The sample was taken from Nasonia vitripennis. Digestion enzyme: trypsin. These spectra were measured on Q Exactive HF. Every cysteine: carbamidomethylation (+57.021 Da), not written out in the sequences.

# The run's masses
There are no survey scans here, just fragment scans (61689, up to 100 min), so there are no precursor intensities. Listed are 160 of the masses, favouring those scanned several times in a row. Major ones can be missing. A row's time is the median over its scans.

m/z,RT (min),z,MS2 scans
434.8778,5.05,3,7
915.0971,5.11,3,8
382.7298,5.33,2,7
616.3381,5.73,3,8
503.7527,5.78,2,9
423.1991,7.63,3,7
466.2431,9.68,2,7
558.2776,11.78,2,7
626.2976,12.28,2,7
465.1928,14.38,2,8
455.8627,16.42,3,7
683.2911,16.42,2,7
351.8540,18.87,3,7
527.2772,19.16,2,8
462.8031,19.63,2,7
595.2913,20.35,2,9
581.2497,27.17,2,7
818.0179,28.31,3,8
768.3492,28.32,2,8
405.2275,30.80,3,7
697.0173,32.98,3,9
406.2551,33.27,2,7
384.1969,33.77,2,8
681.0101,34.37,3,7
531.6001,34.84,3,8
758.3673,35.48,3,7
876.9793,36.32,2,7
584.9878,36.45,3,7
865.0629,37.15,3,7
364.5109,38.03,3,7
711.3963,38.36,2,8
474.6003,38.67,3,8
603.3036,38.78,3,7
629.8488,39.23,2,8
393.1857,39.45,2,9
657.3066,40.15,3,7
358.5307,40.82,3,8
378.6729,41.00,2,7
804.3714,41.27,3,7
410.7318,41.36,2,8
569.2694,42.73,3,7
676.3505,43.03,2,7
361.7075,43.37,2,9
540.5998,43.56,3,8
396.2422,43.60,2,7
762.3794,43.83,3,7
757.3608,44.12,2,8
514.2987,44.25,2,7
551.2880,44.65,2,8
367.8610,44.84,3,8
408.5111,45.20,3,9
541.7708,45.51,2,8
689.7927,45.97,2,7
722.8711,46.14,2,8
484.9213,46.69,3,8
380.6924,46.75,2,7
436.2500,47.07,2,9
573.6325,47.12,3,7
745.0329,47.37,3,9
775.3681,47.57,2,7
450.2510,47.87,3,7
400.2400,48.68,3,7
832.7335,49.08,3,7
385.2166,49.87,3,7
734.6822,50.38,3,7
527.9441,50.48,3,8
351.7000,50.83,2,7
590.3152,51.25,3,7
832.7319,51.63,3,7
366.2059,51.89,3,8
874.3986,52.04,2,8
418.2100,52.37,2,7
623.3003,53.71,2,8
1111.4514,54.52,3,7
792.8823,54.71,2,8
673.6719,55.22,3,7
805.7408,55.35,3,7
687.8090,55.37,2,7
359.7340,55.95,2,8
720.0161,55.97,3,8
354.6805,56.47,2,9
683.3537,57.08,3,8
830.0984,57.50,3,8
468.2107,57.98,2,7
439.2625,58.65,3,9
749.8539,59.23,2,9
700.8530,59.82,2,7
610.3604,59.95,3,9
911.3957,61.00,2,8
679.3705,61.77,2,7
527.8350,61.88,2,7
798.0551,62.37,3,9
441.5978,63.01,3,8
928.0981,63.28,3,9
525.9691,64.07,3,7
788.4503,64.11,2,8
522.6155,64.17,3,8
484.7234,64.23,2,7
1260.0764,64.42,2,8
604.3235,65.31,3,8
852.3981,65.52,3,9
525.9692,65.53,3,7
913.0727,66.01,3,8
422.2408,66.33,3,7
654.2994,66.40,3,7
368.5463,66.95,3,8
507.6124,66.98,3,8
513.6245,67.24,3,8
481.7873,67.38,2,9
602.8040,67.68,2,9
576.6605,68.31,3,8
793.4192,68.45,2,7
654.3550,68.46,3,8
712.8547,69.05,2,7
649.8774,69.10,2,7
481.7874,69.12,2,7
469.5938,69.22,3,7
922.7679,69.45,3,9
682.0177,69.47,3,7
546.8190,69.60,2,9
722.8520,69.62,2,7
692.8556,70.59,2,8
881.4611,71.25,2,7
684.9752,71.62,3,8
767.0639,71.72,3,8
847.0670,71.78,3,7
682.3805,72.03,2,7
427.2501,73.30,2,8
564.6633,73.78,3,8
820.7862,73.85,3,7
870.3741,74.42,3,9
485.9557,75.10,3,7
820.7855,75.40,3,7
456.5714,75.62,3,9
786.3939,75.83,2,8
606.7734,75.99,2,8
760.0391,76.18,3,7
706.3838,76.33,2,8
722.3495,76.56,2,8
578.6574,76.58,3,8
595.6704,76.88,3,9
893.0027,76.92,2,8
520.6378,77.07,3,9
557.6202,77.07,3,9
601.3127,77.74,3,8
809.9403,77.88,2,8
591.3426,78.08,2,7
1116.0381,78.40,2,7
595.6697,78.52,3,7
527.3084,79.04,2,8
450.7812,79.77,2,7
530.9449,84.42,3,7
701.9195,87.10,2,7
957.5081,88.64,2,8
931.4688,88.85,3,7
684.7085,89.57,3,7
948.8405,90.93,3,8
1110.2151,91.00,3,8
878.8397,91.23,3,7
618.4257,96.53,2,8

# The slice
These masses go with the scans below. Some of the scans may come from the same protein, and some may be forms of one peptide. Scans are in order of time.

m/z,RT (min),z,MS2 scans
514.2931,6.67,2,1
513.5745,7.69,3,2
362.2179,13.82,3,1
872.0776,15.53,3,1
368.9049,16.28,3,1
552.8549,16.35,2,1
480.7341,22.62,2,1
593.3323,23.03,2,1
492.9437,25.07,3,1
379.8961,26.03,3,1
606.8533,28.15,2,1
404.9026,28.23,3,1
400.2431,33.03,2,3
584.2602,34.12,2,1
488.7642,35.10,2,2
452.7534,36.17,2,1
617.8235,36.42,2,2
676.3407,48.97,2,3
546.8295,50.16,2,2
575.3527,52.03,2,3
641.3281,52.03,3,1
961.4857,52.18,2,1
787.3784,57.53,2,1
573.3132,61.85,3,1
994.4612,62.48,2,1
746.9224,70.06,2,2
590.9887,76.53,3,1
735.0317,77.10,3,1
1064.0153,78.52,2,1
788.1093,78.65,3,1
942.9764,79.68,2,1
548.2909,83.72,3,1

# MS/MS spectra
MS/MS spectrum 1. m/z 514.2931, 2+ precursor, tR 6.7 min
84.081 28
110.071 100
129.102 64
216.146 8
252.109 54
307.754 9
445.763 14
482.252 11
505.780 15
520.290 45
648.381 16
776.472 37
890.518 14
Fragment ions:
84.08  imm. K-NH3
110.07  imm. H
252.11  b2
445.76  y7²⁺
505.78  precursor-NH3²⁺
520.29  y4
648.38  y5
776.47  y6
890.52  y7
Best hit: HNKKPTFR
Confidence in the match: secure

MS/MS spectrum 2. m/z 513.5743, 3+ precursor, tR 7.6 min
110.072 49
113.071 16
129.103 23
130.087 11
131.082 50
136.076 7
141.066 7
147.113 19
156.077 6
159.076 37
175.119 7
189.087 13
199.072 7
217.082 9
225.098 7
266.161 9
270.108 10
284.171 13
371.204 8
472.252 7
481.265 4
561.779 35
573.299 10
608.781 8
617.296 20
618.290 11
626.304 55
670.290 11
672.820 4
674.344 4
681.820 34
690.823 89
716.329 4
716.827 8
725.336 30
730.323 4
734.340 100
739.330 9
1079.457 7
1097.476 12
Fragment ions:
110.07  imm. H
129.10  y1-H2O
130.09  y1-NH3
131.08  a2
136.08  imm. Y
141.07  b2-H2O
147.11  y1
159.08  b2
189.09  internal TS
199.07  internal SE-H2O
217.08  internal SE
225.10  internal SH
266.16  y2-H2O
270.11  b3-H2O
284.17  y2
371.20  y3
472.25  y4
561.78  y9²⁺
573.30  y5
617.30  y10-H2O²⁺
626.30  y10²⁺
674.34  y6
681.82  y11-H2O²⁺
690.82  y11²⁺
725.34  y12-H2O²⁺
734.34  y12²⁺
Best hit: ASEEYRETTTSHK
Confidence in the match: secure

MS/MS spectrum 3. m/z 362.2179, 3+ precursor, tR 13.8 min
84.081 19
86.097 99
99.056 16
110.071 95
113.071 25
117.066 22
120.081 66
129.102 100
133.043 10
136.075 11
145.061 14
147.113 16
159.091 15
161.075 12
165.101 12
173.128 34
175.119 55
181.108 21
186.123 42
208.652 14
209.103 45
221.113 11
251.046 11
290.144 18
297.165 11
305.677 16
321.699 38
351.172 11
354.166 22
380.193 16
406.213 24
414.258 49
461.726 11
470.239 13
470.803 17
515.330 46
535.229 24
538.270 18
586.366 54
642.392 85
Fragment ions:
84.08  imm. K-NH3
86.10  imm. L/I
117.07  a2
145.06  b2
175.12  y1
208.65  y3²⁺
321.70  y5²⁺
414.26  y7²⁺
470.80  y8²⁺
642.39  y5
Best hit: GSIGKPEIKR
Confidence in the match: probable

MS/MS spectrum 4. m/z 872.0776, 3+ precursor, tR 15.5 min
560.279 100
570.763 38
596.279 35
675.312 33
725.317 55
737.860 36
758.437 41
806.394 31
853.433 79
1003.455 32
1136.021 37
Fragment ions:
570.76  y10²⁺
737.86  b12²⁺
806.39  b13²⁺
1003.46  y9
1136.02  y19²⁺
Best hit: TNKHQ[+0.9840]EEHIVEQHTESSSTYTK
Confidence in the match: outside chance
Alternative assignments: TNKHQEEHIVEQHTESSSTYTK selected as M+1 (outside chance); TN[+0.9840]KHQEEHIVEQHTESSSTYTK (outside chance); TNKHQEEHIVEQ[+0.9840]HTESSSTYTK (outside chance)

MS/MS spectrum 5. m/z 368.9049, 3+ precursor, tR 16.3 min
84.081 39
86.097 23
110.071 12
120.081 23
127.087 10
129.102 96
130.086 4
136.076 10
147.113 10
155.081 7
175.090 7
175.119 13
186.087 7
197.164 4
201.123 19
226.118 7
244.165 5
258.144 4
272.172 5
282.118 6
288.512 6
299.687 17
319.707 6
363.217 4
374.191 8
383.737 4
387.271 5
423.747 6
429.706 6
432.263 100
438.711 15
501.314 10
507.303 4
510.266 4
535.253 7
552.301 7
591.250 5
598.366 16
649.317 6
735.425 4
Fragment ions:
84.08  imm. K-NH3
86.10  imm. L/I
175.12  y1
226.12  internal PGA
272.17  y2
288.51  y8³⁺
319.71  y5²⁺
383.74  y7²⁺
423.75  y8-NH3²⁺
432.26  y8²⁺
Best hit: LKPGAPIRPR
Confidence in the match: secure
Likely also present: KLQHPNIVR (3+), giving y3 387.27, y4 501.31, b4 507.30, y5 598.37, y6 735.43

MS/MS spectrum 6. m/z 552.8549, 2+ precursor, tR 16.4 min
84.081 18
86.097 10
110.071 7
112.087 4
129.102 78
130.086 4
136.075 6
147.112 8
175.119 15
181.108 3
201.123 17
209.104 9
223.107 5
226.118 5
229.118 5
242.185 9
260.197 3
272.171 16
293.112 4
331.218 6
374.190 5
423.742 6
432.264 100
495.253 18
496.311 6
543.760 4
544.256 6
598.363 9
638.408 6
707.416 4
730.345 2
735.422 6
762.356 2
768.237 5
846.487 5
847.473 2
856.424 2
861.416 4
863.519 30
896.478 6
The same neutral mass as scan 5, at another charge and at about the same time. The peaks in common include that scan's y1, y2 and y8²⁺.
Fragment ions:
84.08  imm. K-NH3
86.10  imm. L/I
112.09  imm. R-NH3
175.12  y1
226.12  internal PGA
242.19  b2
272.17  y2
432.26  y8²⁺
496.31  y9²⁺
638.41  y5
846.49  y8-NH3
863.52  y8
Best hit: LKPGAPIRPR
Confidence in the match: secure

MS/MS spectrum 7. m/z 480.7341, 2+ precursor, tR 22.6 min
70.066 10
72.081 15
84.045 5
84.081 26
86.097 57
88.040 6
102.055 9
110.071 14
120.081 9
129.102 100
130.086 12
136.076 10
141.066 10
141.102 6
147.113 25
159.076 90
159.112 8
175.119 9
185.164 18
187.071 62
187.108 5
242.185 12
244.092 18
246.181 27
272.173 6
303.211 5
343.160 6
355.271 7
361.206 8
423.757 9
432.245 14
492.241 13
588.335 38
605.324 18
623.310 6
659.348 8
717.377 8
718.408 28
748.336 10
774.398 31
Fragment ions:
72.08  imm. V
84.05  imm. E-H2O
84.08  imm. K-NH3
88.04  a1
102.06  imm. E
129.10  y1-H2O
130.09  y1-NH3
147.11  y1
159.08  a2
187.07  b2
244.09  b3
246.18  y2
343.16  internal GEGV
361.21  y3
432.25  y4
588.34  y6
717.38  y7
774.40  y8
Best hit: DAGEGVADVK
Confidence in the match: secure

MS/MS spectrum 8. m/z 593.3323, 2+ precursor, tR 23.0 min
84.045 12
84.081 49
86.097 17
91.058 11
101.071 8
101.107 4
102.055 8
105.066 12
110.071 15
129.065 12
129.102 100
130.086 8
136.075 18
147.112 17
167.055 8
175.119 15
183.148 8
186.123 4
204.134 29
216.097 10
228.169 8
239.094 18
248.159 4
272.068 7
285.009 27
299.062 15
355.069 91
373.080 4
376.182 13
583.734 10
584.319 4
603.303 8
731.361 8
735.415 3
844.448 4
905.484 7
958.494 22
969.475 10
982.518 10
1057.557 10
Fragment ions:
84.05  imm. Q-NH3
84.08  imm. K-NH3
86.10  imm. L/I
101.07  imm. Q
101.11  a1
129.10  y1-H2O
130.09  y1-NH3
147.11  y1
186.12  y2-H2O
204.13  y2
228.17  b2
376.18  y4
584.32  precursor-H2O²⁺
603.30  y6
731.36  y7
844.45  y8
958.49  y9
982.52  b9
1057.56  y10
Best hit: KVNIQNIGDGK
Confidence in the match: secure

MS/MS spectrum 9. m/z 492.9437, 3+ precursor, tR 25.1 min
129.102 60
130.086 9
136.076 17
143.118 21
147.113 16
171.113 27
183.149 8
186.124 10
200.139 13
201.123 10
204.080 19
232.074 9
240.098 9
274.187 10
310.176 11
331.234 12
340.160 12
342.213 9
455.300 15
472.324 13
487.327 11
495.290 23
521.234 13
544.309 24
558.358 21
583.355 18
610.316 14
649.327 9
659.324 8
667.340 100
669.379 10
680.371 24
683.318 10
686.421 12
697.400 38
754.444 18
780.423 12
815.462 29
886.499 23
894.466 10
Against scan 8, the neutral mass is about 291.16 Da heavier. The peaks in common include scan 8's y1. Shifted by that mass: scan 8's y2 to 495.29 (y4 here), y4 to 667.34 (y6 here), y6 to 894.47 (y8 here).
Fragment ions:
129.10  y1-H2O
130.09  y1-NH3
136.08  imm. Y
143.12  internal IG-CO
147.11  y1
171.11  internal IG
186.12  internal GK
310.18  y2
342.21  b3
455.30  b4
495.29  y4
583.36  b5
610.32  y5
649.33  y6-H2O
667.34  y6
680.37  b6-NH3
697.40  b6
780.42  y7
894.47  y8
Best hit: KVNIQNIGDGKYK
Confidence in the match: secure

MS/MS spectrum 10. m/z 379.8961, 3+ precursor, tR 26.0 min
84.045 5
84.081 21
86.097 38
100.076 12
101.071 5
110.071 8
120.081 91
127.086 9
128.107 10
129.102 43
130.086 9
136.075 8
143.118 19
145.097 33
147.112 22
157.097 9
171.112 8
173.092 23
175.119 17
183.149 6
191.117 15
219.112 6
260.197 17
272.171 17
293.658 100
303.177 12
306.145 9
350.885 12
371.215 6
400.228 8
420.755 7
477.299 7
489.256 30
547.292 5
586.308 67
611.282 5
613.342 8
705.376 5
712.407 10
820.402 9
Fragment ions:
84.05  imm. Q-NH3
84.08  imm. K-NH3
86.10  imm. L/I
101.07  imm. Q
157.10  a2
175.12  y1
272.17  y2
350.89  y9³⁺
400.23  y3
420.76  y7²⁺
477.30  y8²⁺
613.34  y5
712.41  y6
Best hit: SPLKVNVQPR
Confidence in the match: secure

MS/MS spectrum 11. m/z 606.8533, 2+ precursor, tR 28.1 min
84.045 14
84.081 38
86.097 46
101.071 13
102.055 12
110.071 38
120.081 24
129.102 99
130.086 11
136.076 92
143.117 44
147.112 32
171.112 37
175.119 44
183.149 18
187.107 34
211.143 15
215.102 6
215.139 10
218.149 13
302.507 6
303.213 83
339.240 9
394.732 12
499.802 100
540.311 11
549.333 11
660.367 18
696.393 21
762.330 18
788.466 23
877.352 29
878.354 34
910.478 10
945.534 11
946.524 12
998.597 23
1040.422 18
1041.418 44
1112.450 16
Fragment ions:
84.05  imm. E-H2O
84.08  imm. K-NH3
86.10  imm. L/I
102.06  imm. E
175.12  y1
187.11  a2
215.10  b2
303.21  y2
339.24  internal PIK
394.73  y6²⁺
499.80  y8²⁺
549.33  y9²⁺
660.37  y5
696.39  internal PIKLED
788.47  y6
910.48  b8
998.60  y8
Best hit: DVPIKLEDKR
Confidence in the match: secure

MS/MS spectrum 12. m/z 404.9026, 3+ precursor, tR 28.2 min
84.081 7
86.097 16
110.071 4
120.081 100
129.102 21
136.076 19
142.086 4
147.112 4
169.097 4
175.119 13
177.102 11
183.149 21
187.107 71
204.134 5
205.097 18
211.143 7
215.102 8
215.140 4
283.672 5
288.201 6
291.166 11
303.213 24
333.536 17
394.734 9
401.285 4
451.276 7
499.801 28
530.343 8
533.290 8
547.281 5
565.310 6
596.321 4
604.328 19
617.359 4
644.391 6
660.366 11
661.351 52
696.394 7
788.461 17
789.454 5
The same neutral mass as scan 11, at another charge and at about the same time. Shared peaks include scan 11's b2, y1, y2, y5, y6, y6²⁺ and y8²⁺.
Fragment ions:
84.08  imm. K-NH3
86.10  imm. L/I
175.12  y1
187.11  a2
215.10  b2
303.21  y2
333.54  y8³⁺
394.73  y6²⁺
451.28  y7²⁺
499.80  y8²⁺
547.28  y4
660.37  y5
696.39  internal PIKLED
788.46  y6
Best hit: DVPIKLEDKR
Confidence in the match: secure
Likely also present: FGAELSGK (2+), giving y1 147.11, y2 204.13, b2 205.10, y3 291.17, y5 533.29, y6 604.33, y7 661.35

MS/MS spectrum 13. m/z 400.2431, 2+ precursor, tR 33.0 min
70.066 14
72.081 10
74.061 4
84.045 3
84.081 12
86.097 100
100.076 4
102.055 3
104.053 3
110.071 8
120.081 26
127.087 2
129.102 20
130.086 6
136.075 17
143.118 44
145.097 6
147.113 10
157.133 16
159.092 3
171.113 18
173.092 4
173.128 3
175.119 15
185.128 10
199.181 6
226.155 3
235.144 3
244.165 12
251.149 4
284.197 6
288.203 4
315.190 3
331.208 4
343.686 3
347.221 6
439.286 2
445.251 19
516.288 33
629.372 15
Fragment ions:
72.08  imm. V
86.10  imm. L/I
143.12  a2
157.13  internal LA-CO
171.11  b2
175.12  y1
185.13  internal LA
284.20  b3
315.19  y6²⁺
331.21  y3
445.25  y4
516.29  y5
629.37  y6
Best hit: GLLANGVR
Confidence in the match: secure

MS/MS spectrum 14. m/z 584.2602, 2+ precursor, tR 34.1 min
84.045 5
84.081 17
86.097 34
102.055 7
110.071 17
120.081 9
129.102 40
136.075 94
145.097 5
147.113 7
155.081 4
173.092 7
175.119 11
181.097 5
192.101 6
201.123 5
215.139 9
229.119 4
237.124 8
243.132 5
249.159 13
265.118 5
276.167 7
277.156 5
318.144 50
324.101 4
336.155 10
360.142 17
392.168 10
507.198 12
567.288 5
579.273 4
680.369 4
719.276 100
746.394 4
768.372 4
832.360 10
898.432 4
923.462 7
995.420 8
Fragment ions:
86.10  imm. L/I
136.08  imm. Y
145.10  a2
155.08  b2-H2O
173.09  b2
175.12  y1
237.12  internal TY-CO
249.16  internal YL-CO
265.12  internal TY
277.16  internal YL
318.14  b3-H2O
336.16  b3
360.14  y6²⁺
392.17  y3
507.20  y4
719.28  y6
832.36  y7
995.42  y8
Best hit: ATYLPDDCGR
Confidence in the match: secure

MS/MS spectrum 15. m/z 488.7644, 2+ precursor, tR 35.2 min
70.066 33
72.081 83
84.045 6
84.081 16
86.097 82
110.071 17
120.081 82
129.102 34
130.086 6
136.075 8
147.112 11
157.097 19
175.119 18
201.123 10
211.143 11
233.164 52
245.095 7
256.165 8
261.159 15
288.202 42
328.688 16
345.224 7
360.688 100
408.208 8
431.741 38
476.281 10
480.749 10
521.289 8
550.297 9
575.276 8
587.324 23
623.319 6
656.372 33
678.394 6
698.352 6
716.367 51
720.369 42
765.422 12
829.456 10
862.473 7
Fragment ions:
84.05  imm. E-H2O
86.10  imm. L/I
120.08  imm. F
175.12  y1
233.16  a2
261.16  b2
288.20  y2
345.22  y3
587.32  y5
698.35  y6-H2O
716.37  y6
829.46  y7
Best hit: FLENQGIR
Confidence in the match: secure

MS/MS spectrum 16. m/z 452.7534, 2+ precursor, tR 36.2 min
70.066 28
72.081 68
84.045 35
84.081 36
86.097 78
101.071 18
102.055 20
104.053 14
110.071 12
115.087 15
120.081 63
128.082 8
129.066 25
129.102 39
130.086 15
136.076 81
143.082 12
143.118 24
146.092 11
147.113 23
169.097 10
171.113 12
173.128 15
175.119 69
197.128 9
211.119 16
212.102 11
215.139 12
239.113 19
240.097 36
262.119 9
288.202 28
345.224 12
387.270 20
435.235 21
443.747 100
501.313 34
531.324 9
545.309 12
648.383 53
Fragment ions:
72.08  imm. V
84.05  imm. Q-NH3
86.10  imm. L/I
101.07  a1
120.08  imm. F
175.12  y1
239.11  b2-H2O
240.10  b2-NH3
262.12  internal FN
288.20  y2
387.27  y3
443.75  precursor-H2O²⁺
501.31  y4
648.38  y5
Best hit: QQFNVIR
Confidence in the match: secure

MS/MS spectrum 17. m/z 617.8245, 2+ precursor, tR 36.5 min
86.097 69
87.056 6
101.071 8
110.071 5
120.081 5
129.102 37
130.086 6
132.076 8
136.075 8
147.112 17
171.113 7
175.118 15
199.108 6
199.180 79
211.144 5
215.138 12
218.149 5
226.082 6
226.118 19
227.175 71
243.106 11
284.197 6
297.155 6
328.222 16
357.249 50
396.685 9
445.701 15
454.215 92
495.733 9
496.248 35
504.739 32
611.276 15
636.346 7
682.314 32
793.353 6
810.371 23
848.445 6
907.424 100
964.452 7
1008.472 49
Fragment ions:
86.10  imm. L/I
101.07  imm. Q
136.08  imm. Y
171.11  internal TP-CO
175.12  y1
199.11  internal TP
199.18  a2
215.14  internal IT
226.12  internal PQ
227.18  b2
297.16  internal PQA
328.22  b3
396.69  y7-H2O²⁺
445.70  y8-NH3²⁺
454.22  y8²⁺
495.73  y9-H2O²⁺
496.25  y4
504.74  y9²⁺
611.28  y5
682.31  y6
810.37  y7
907.42  y8
1008.47  y9
Best hit: IITPQADGTYR
Confidence in the match: secure

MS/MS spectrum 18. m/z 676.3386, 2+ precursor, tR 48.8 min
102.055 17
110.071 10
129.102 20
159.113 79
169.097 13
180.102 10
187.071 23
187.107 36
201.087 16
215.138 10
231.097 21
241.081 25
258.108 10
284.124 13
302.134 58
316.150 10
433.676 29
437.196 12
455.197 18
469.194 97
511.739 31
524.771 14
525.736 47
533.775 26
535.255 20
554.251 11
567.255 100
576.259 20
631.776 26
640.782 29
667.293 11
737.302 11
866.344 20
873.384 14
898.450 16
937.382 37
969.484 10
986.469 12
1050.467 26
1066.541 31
Fragment ions:
102.06  a1
129.10  y1-H2O
187.07  b2
524.77  y10-H2O²⁺
533.78  y10²⁺
898.45  y8
969.48  y9
1066.54  y10
Best hit: EGVPATFTVDSTK
Confidence in the match: probable

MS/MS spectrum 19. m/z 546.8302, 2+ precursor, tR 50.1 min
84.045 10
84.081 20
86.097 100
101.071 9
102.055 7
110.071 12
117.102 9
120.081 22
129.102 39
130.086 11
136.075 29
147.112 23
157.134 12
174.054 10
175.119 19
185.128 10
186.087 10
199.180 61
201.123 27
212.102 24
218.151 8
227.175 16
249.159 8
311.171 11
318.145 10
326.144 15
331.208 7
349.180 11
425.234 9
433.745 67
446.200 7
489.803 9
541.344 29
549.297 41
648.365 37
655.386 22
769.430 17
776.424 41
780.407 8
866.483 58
Fragment ions:
86.10  imm. L/I
175.12  y1
199.18  a2
212.10  internal PN
227.18  b2
326.14  internal PNN
331.21  y3
425.23  y8-NH3²⁺
433.75  y8²⁺
541.34  y5
655.39  y6
769.43  y7
866.48  y8
Best hit: LIPNNPIGVR
Confidence in the match: secure

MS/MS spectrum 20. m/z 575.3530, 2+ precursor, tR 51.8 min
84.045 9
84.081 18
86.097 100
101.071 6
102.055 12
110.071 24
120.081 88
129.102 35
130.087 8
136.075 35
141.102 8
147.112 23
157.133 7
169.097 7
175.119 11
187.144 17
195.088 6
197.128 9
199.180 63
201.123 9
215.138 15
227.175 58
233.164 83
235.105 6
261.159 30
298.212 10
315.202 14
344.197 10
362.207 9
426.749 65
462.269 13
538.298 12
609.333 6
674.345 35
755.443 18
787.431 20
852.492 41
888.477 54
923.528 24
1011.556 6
Fragment ions:
84.08  imm. K-NH3
86.10  imm. L/I
129.10  y1-H2O
130.09  y1-NH3
141.10  internal AP-CO
147.11  y1
169.10  internal AP
199.18  a2
201.12  y2-NH3
227.18  b2
298.21  b3
315.20  y3
426.75  y9²⁺
462.27  y10²⁺
538.30  internal PGGVNL
755.44  y8
852.49  y9
923.53  y10
Best hit: IIAPGGVNLPAK
Confidence in the match: probable
Likely also present: FLTLVNNAEK (2+), giving b2 261.16, b3 362.21, y6 674.35, y7 787.43, y8 888.48

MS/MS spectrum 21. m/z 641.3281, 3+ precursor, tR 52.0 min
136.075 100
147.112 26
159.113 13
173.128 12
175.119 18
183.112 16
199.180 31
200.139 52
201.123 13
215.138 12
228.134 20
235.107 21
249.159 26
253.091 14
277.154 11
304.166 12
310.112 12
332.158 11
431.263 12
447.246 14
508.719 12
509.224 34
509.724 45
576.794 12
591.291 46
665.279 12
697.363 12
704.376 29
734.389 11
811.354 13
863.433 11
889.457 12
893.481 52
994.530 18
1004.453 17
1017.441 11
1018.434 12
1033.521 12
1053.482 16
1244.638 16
Fragment ions:
136.08  imm. Y
147.11  y1
200.14  a2
228.13  b2
447.25  y8²⁺
697.36  y6
893.48  y8
994.53  y9
1244.64  y11
Best hit: NLTYSVSYTPVNEGLHK
Confidence in the match: probable

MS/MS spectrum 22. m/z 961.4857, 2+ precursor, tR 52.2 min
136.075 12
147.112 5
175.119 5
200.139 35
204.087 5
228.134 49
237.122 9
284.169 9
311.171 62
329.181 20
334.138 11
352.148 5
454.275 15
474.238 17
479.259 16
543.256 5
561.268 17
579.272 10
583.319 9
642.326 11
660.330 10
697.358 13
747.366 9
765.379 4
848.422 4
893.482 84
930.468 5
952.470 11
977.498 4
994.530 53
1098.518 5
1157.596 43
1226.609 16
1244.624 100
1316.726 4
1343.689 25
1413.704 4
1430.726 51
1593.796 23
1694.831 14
Same neutral mass as scan 21, in a different charge state and at about the same time. The peaks in common include that scan's b2, y1, y6, y8, y9 and y11.
Fragment ions:
136.08  imm. Y
147.11  y1
200.14  a2
228.13  b2
284.17  y2
311.17  b3-H2O
329.18  b3
334.14  internal TYS-H2O
352.15  internal TYS
454.28  y4
474.24  b4-H2O
561.27  b5-H2O
579.27  b5
583.32  y5
660.33  b6-H2O
697.36  y6
747.37  b7-H2O
765.38  b7
893.48  y8
952.47  precursor-H2O²⁺
977.50  y9-NH3
994.53  y9
1157.60  y10
1226.61  y11-H2O
1244.62  y11
1343.69  y12
1413.70  y13-NH3
1430.73  y13
1593.80  y14
1694.83  y15
Best hit: NLTYSVSYTPVNEGLHK
Confidence in the match: secure

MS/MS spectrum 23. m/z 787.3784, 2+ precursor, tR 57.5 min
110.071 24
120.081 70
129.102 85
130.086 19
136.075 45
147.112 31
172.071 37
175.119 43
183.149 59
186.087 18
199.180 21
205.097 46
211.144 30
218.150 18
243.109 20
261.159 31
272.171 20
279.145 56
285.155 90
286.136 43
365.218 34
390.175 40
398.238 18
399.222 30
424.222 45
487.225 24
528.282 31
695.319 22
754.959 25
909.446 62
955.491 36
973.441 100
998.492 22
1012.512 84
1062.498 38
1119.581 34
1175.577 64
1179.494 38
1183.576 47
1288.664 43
Fragment ions:
120.08  imm. F
129.10  y1-H2O
130.09  y1-NH3
136.08  imm. Y
147.11  y1
205.10  b2
243.11  internal GGQ
390.18  b4
487.23  b5
909.45  y8-CH4SO
973.44  y8
1119.58  y10-CH4SO
1183.58  y10
Best hit: FGGQPIPNGM[+15.9949]YTFK selected as M+1
Confidence in the match: probable

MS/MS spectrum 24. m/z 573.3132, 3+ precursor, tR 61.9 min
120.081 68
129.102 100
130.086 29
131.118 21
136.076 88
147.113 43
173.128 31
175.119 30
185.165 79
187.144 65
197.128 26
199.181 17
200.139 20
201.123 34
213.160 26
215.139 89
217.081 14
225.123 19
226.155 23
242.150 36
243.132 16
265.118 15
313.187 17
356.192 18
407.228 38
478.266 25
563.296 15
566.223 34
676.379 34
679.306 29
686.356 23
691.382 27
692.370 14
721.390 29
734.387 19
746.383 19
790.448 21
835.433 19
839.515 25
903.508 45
Fragment ions:
120.08  imm. F
129.10  y1-H2O
130.09  y1-NH3
136.08  imm. Y
147.11  y1
215.14  a2
225.12  b2-H2O
243.13  b2
313.19  internal PKS
407.23  y3
478.27  y4
691.38  y6
790.45  y7
Best hit: EIPKSPFEVNVAPYK
Confidence in the match: probable

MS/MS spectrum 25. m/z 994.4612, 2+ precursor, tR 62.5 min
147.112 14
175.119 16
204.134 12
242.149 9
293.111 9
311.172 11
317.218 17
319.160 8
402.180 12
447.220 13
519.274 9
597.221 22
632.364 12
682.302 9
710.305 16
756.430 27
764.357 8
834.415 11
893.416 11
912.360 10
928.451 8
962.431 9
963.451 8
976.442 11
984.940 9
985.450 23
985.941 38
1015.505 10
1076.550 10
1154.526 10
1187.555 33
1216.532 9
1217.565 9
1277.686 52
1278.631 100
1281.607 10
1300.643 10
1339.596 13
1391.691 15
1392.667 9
Fragment ions:
147.11  y1
317.22  y3
519.27  y5
597.22  b5
632.36  y6
710.31  b6
834.42  y8
912.36  b8
963.45  y9
985.45  precursor-H2O²⁺
985.94  precursor-NH3²⁺
1076.55  y10
1278.63  y12
1391.69  y13
Best hit: CANNHISDLESDLSDGLK
Confidence in the match: probable

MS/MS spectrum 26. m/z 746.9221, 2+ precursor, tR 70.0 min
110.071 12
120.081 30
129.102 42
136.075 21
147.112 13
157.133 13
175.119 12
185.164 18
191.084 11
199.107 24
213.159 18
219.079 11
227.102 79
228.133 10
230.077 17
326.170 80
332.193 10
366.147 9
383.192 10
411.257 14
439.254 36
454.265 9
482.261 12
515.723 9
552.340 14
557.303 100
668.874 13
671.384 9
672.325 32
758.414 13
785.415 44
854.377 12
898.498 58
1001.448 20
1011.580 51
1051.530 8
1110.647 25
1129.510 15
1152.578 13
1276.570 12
Fragment ions:
129.10  a2
147.11  y1
185.16  internal VI-CO
199.11  internal PE-CO
213.16  internal VI
227.10  internal PE
326.17  internal VPE
332.19  y3
383.19  b4
439.25  internal PEVI
454.27  a5
482.26  b5
552.34  internal PEVII
557.30  y5
668.87  y12²⁺
672.33  y6
785.42  y7
898.50  y8
1011.58  y9
1110.65  y10
Best hit: GVPEVIILDPQGQK
Confidence in the match: secure

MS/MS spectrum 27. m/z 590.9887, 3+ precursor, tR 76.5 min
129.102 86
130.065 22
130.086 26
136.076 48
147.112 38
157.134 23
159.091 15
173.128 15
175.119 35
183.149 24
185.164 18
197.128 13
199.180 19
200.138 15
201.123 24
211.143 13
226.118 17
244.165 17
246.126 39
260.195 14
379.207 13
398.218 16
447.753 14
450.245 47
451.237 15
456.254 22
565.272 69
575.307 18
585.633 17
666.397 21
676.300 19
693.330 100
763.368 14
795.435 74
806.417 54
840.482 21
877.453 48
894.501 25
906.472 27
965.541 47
Fragment ions:
175.12  y1
183.15  internal PL-CO
200.14  b2
211.14  internal PL
379.21  y3
398.22  b8²⁺
447.75  b9²⁺
450.25  y4
456.25  b5
565.27  y5
666.40  b7
676.30  y6-NH3
693.33  y6
795.44  b8
806.42  y7
877.45  y8
894.50  b9
965.54  b10
Best hit: KAGQAPLEVAIQDAFGR
Confidence in the match: secure

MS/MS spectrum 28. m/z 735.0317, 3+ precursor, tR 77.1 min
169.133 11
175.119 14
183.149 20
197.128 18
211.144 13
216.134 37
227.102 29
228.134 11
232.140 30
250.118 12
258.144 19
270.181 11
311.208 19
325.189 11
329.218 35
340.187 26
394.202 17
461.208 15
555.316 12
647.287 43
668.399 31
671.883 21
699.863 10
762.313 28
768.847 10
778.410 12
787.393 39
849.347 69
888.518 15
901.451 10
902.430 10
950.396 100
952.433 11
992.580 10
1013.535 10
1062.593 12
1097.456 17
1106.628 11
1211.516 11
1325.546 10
Fragment ions:
175.12  y1
183.15  internal IP-CO
211.14  internal IP
216.13  b2
227.10  internal PE
228.13  internal IN
232.14  y2
311.21  b3-H2O
325.19  internal PIN
329.22  b3
340.19  internal IPE
461.21  y4
555.32  b5
647.29  y5
668.40  b6
762.31  y6
849.35  y7
950.40  y8
992.58  b9
1097.46  y9
1106.63  b10
1211.52  y10
1325.55  y11
Best hit: SKIPELPINNFTSDWNDGR
Confidence in the match: secure

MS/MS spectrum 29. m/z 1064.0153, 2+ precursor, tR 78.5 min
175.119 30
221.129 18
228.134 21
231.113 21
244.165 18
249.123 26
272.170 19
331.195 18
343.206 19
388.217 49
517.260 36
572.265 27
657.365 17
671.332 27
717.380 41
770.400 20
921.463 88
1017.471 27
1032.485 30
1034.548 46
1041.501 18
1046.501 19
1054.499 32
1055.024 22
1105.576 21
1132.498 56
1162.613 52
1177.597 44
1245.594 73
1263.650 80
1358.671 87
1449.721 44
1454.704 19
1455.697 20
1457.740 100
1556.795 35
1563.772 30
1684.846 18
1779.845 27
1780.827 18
Fragment ions:
221.13  a2
231.11  b2-H2O
249.12  b2
331.20  y3
388.22  y4
517.26  y5
717.38  y7
921.46  y9
1034.55  y10
1055.02  precursor-H2O²⁺
1105.58  y11
1162.61  y12
1245.59  b13-H2O
1263.65  y13
1449.72  y15
1563.77  y16
1779.85  y18
Best hit: FTVDTNGETGALGFSIEGPSK
Confidence in the match: secure

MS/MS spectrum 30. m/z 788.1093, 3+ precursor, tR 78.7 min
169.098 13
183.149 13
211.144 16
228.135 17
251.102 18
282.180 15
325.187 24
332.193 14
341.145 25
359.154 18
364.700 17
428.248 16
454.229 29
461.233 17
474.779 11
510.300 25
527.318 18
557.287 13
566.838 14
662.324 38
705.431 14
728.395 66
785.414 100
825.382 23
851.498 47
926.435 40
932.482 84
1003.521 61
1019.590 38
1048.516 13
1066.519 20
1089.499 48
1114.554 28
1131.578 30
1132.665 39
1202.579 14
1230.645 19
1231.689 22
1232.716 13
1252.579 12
Fragment ions:
169.10  internal AP
211.14  b2-NH3
228.14  internal LN
282.18  internal APL
325.19  internal PLN
332.19  y3
364.70  y7²⁺
428.25  internal KVEA
461.23  y4
474.78  b9²⁺
510.30  b10²⁺
527.32  b5
557.29  y5-NH3
566.84  b11²⁺
728.40  y7
785.41  y8
851.50  b8
932.48  y9
1003.52  y10
1019.59  b10
1114.55  y11-NH3
1131.58  y11
1132.67  b11
1230.65  y12
Best hit: VKVEAPLNPALVQAFGPGLENAK
Confidence in the match: secure

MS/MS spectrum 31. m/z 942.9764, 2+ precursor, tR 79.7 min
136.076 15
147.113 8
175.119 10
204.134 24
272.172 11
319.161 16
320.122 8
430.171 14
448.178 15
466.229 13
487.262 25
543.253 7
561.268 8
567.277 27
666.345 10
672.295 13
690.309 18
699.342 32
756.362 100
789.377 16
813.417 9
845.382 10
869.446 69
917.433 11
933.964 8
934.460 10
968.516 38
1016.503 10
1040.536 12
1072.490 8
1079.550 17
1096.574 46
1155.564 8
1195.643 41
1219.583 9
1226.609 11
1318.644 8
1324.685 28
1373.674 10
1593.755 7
Fragment ions:
175.12  y1
272.17  y2
320.12  internal FGD
430.17  b5-H2O
448.18  b5
487.26  y4
543.25  b6-H2O
561.27  b6
672.30  b7-H2O
690.31  b7
699.34  y6
756.36  y7
789.38  b8
869.45  y8
917.43  b9
933.96  precursor-H2O²⁺
934.46  precursor-NH3²⁺
968.52  y9
1016.50  b10
1079.55  y10-NH3
1096.57  y10
1195.64  y11
1324.69  y12
Best hit: AGFGDLEVQVLGPDQSPR
Confidence in the match: secure
Likely also present: KYGYFADGGLFVTFDGK (2+), giving y1 147.11, y2 204.13, y3 319.16, y4 466.23, y5 567.28, y6 666.35, y7 813.42, b7 845.38, y10 1040.54, y11 1155.56, b11 1219.58, y12 1226.61, b12 1318.64, y13 1373.67, y15 1593.76

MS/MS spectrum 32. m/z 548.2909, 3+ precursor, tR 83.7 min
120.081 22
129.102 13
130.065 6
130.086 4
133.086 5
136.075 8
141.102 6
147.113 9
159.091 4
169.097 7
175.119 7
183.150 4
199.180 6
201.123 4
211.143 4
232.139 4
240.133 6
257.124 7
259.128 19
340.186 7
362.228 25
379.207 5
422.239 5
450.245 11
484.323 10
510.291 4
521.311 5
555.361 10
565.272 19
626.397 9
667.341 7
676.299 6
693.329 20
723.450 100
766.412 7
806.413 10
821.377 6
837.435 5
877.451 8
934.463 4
Against scan 27, the neutral mass is about 128.09 Da lighter. Shared peaks include scan 27's y1, y3, y4, y5, y6, y7 and y8. Shifted by that mass: that scan's b8 to 667.34 (b7 here), b9 to 766.41 (b8 here).
Fragment ions:
120.08  imm. F
175.12  y1
232.14  y2
257.12  b3
340.19  internal PLE
379.21  y3
450.25  y4
510.29  internal PLEVA
565.27  y5
667.34  b7
676.30  y6-NH3
693.33  y6
766.41  b8
806.41  y7
877.45  y8
Best hit: AGQAPLEVAIQDAFGR
Confidence in the match: secure

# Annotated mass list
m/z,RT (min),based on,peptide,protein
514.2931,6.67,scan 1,HNKKPTFR,Calponin-homology (CH) domain-containing protein (A0A7M7QGZ6)
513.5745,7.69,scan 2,ASEEYRETTTSHK,Calponin-homology (CH) domain-containing protein (A0A7M7QGZ6)
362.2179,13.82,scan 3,GSIGKPEIKR,Calponin-homology (CH) domain-containing protein (A0A7M7QGZ6)
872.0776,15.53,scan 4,TNKHQ[+0.9840]EEHIVEQHTESSSTYTK (only a guess),"Calponin-homology (CH) domain-containing protein (A0A7M7QGZ6), if the peptide is right"
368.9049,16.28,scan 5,LKPGAPIRPR,Calponin-homology (CH) domain-containing protein (A0A7M7QGZ6)
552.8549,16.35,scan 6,LKPGAPIRPR,Calponin-homology (CH) domain-containing protein (A0A7M7QGZ6)
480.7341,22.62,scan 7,DAGEGVADVK,Calponin-homology (CH) domain-containing protein (A0A7M7QGZ6)
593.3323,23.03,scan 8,KVNIQNIGDGK,Calponin-homology (CH) domain-containing protein (A0A7M7QGZ6)
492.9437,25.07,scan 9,KVNIQNIGDGKYK,Calponin-homology (CH) domain-containing protein (A0A7M7QGZ6)
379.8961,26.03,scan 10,SPLKVNVQPR,Calponin-homology (CH) domain-containing protein (A0A7M7QGZ6)
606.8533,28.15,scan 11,DVPIKLEDKR,Calponin-homology (CH) domain-containing protein (A0A7M7QGZ6)
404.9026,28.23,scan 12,DVPIKLEDKR,Calponin-homology (CH) domain-containing protein (A0A7M7QGZ6)
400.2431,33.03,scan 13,GLLANGVR,Calponin-homology (CH) domain-containing protein (A0A7M7QGZ6)
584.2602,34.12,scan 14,ATYLPDDCGR,Calponin-homology (CH) domain-containing protein (A0A7M7QGZ6)
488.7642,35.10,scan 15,FLENQGIR,Calponin-homology (CH) domain-containing protein (A0A7M7QGZ6)
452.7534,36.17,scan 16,QQFNVIR,Calponin-homology (CH) domain-containing protein (A0A7M7QGZ6)
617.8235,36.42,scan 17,IITPQADGTYR,Calponin-homology (CH) domain-containing protein (A0A7M7QGZ6)
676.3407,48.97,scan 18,EGVPATFTVDSTK,Calponin-homology (CH) domain-containing protein (A0A7M7QGZ6)
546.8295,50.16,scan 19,LIPNNPIGVR,Calponin-homology (CH) domain-containing protein (A0A7M7QGZ6)
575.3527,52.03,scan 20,IIAPGGVNLPAK,Calponin-homology (CH) domain-containing protein (A0A7M7QGZ6)
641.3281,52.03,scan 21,NLTYSVSYTPVNEGLHK,Calponin-homology (CH) domain-containing protein (A0A7M7QGZ6)
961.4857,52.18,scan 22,NLTYSVSYTPVNEGLHK,Calponin-homology (CH) domain-containing protein (A0A7M7QGZ6)
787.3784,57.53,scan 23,FGGQPIPNGM[+15.9949]YTFK selected as M+1,Calponin-homology (CH) domain-containing protein (A0A7M7QGZ6)
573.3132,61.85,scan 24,EIPKSPFEVNVAPYK,Calponin-homology (CH) domain-containing protein (A0A7M7QGZ6)
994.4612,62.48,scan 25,CANNHISDLESDLSDGLK,Calponin-homology (CH) domain-containing protein (A0A7M7QGZ6)
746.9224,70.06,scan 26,GVPEVIILDPQGQK,Calponin-homology (CH) domain-containing protein (A0A7M7QGZ6)
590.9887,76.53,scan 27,KAGQAPLEVAIQDAFGR,Calponin-homology (CH) domain-containing protein (A0A7M7QGZ6)
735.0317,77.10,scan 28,SKIPELPINNFTSDWNDGR,Calponin-homology (CH) domain-containing protein (A0A7M7QGZ6)
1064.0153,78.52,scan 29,FTVDTNGETGALGFSIEGPSK,Calponin-homology (CH) domain-containing protein (A0A7M7QGZ6)
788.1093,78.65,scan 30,VKVEAPLNPALVQAFGPGLENAK,Calponin-homology (CH) domain-containing protein (A0A7M7QGZ6)
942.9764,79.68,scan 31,AGFGDLEVQVLGPDQSPR,Calponin-homology (CH) domain-containing protein (A0A7M7QGZ6)
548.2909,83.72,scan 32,AGQAPLEVAIQDAFGR,Calponin-homology (CH) domain-containing protein (A0A7M7QGZ6)

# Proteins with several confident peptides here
- Scans 1, 2, 3, 5, 6, 7, 8, 9, 10, 11, 12, 13, 14, 15, 16, 17, 18, 19, 20, 21, 22, 23, 24, 25, 26, 27, 28, 29, 30, 31 and 32: 28 peptides of Calponin-homology (CH) domain-containing protein (A0A7M7QGZ6). These scans cover residues 51-68, 84-91, 104-111, 169-187, 260-269, 330-346, 405-418, 455-464, 480-487, 500-521, 552-566, 588-608, 690-716, 750-772, 841-850, 1097-1107, 1253-1265, 1280-1289, 1363-1403, 1506-1532 and 1567-1573 of its 2429 residues. Scan 4 may belong here too.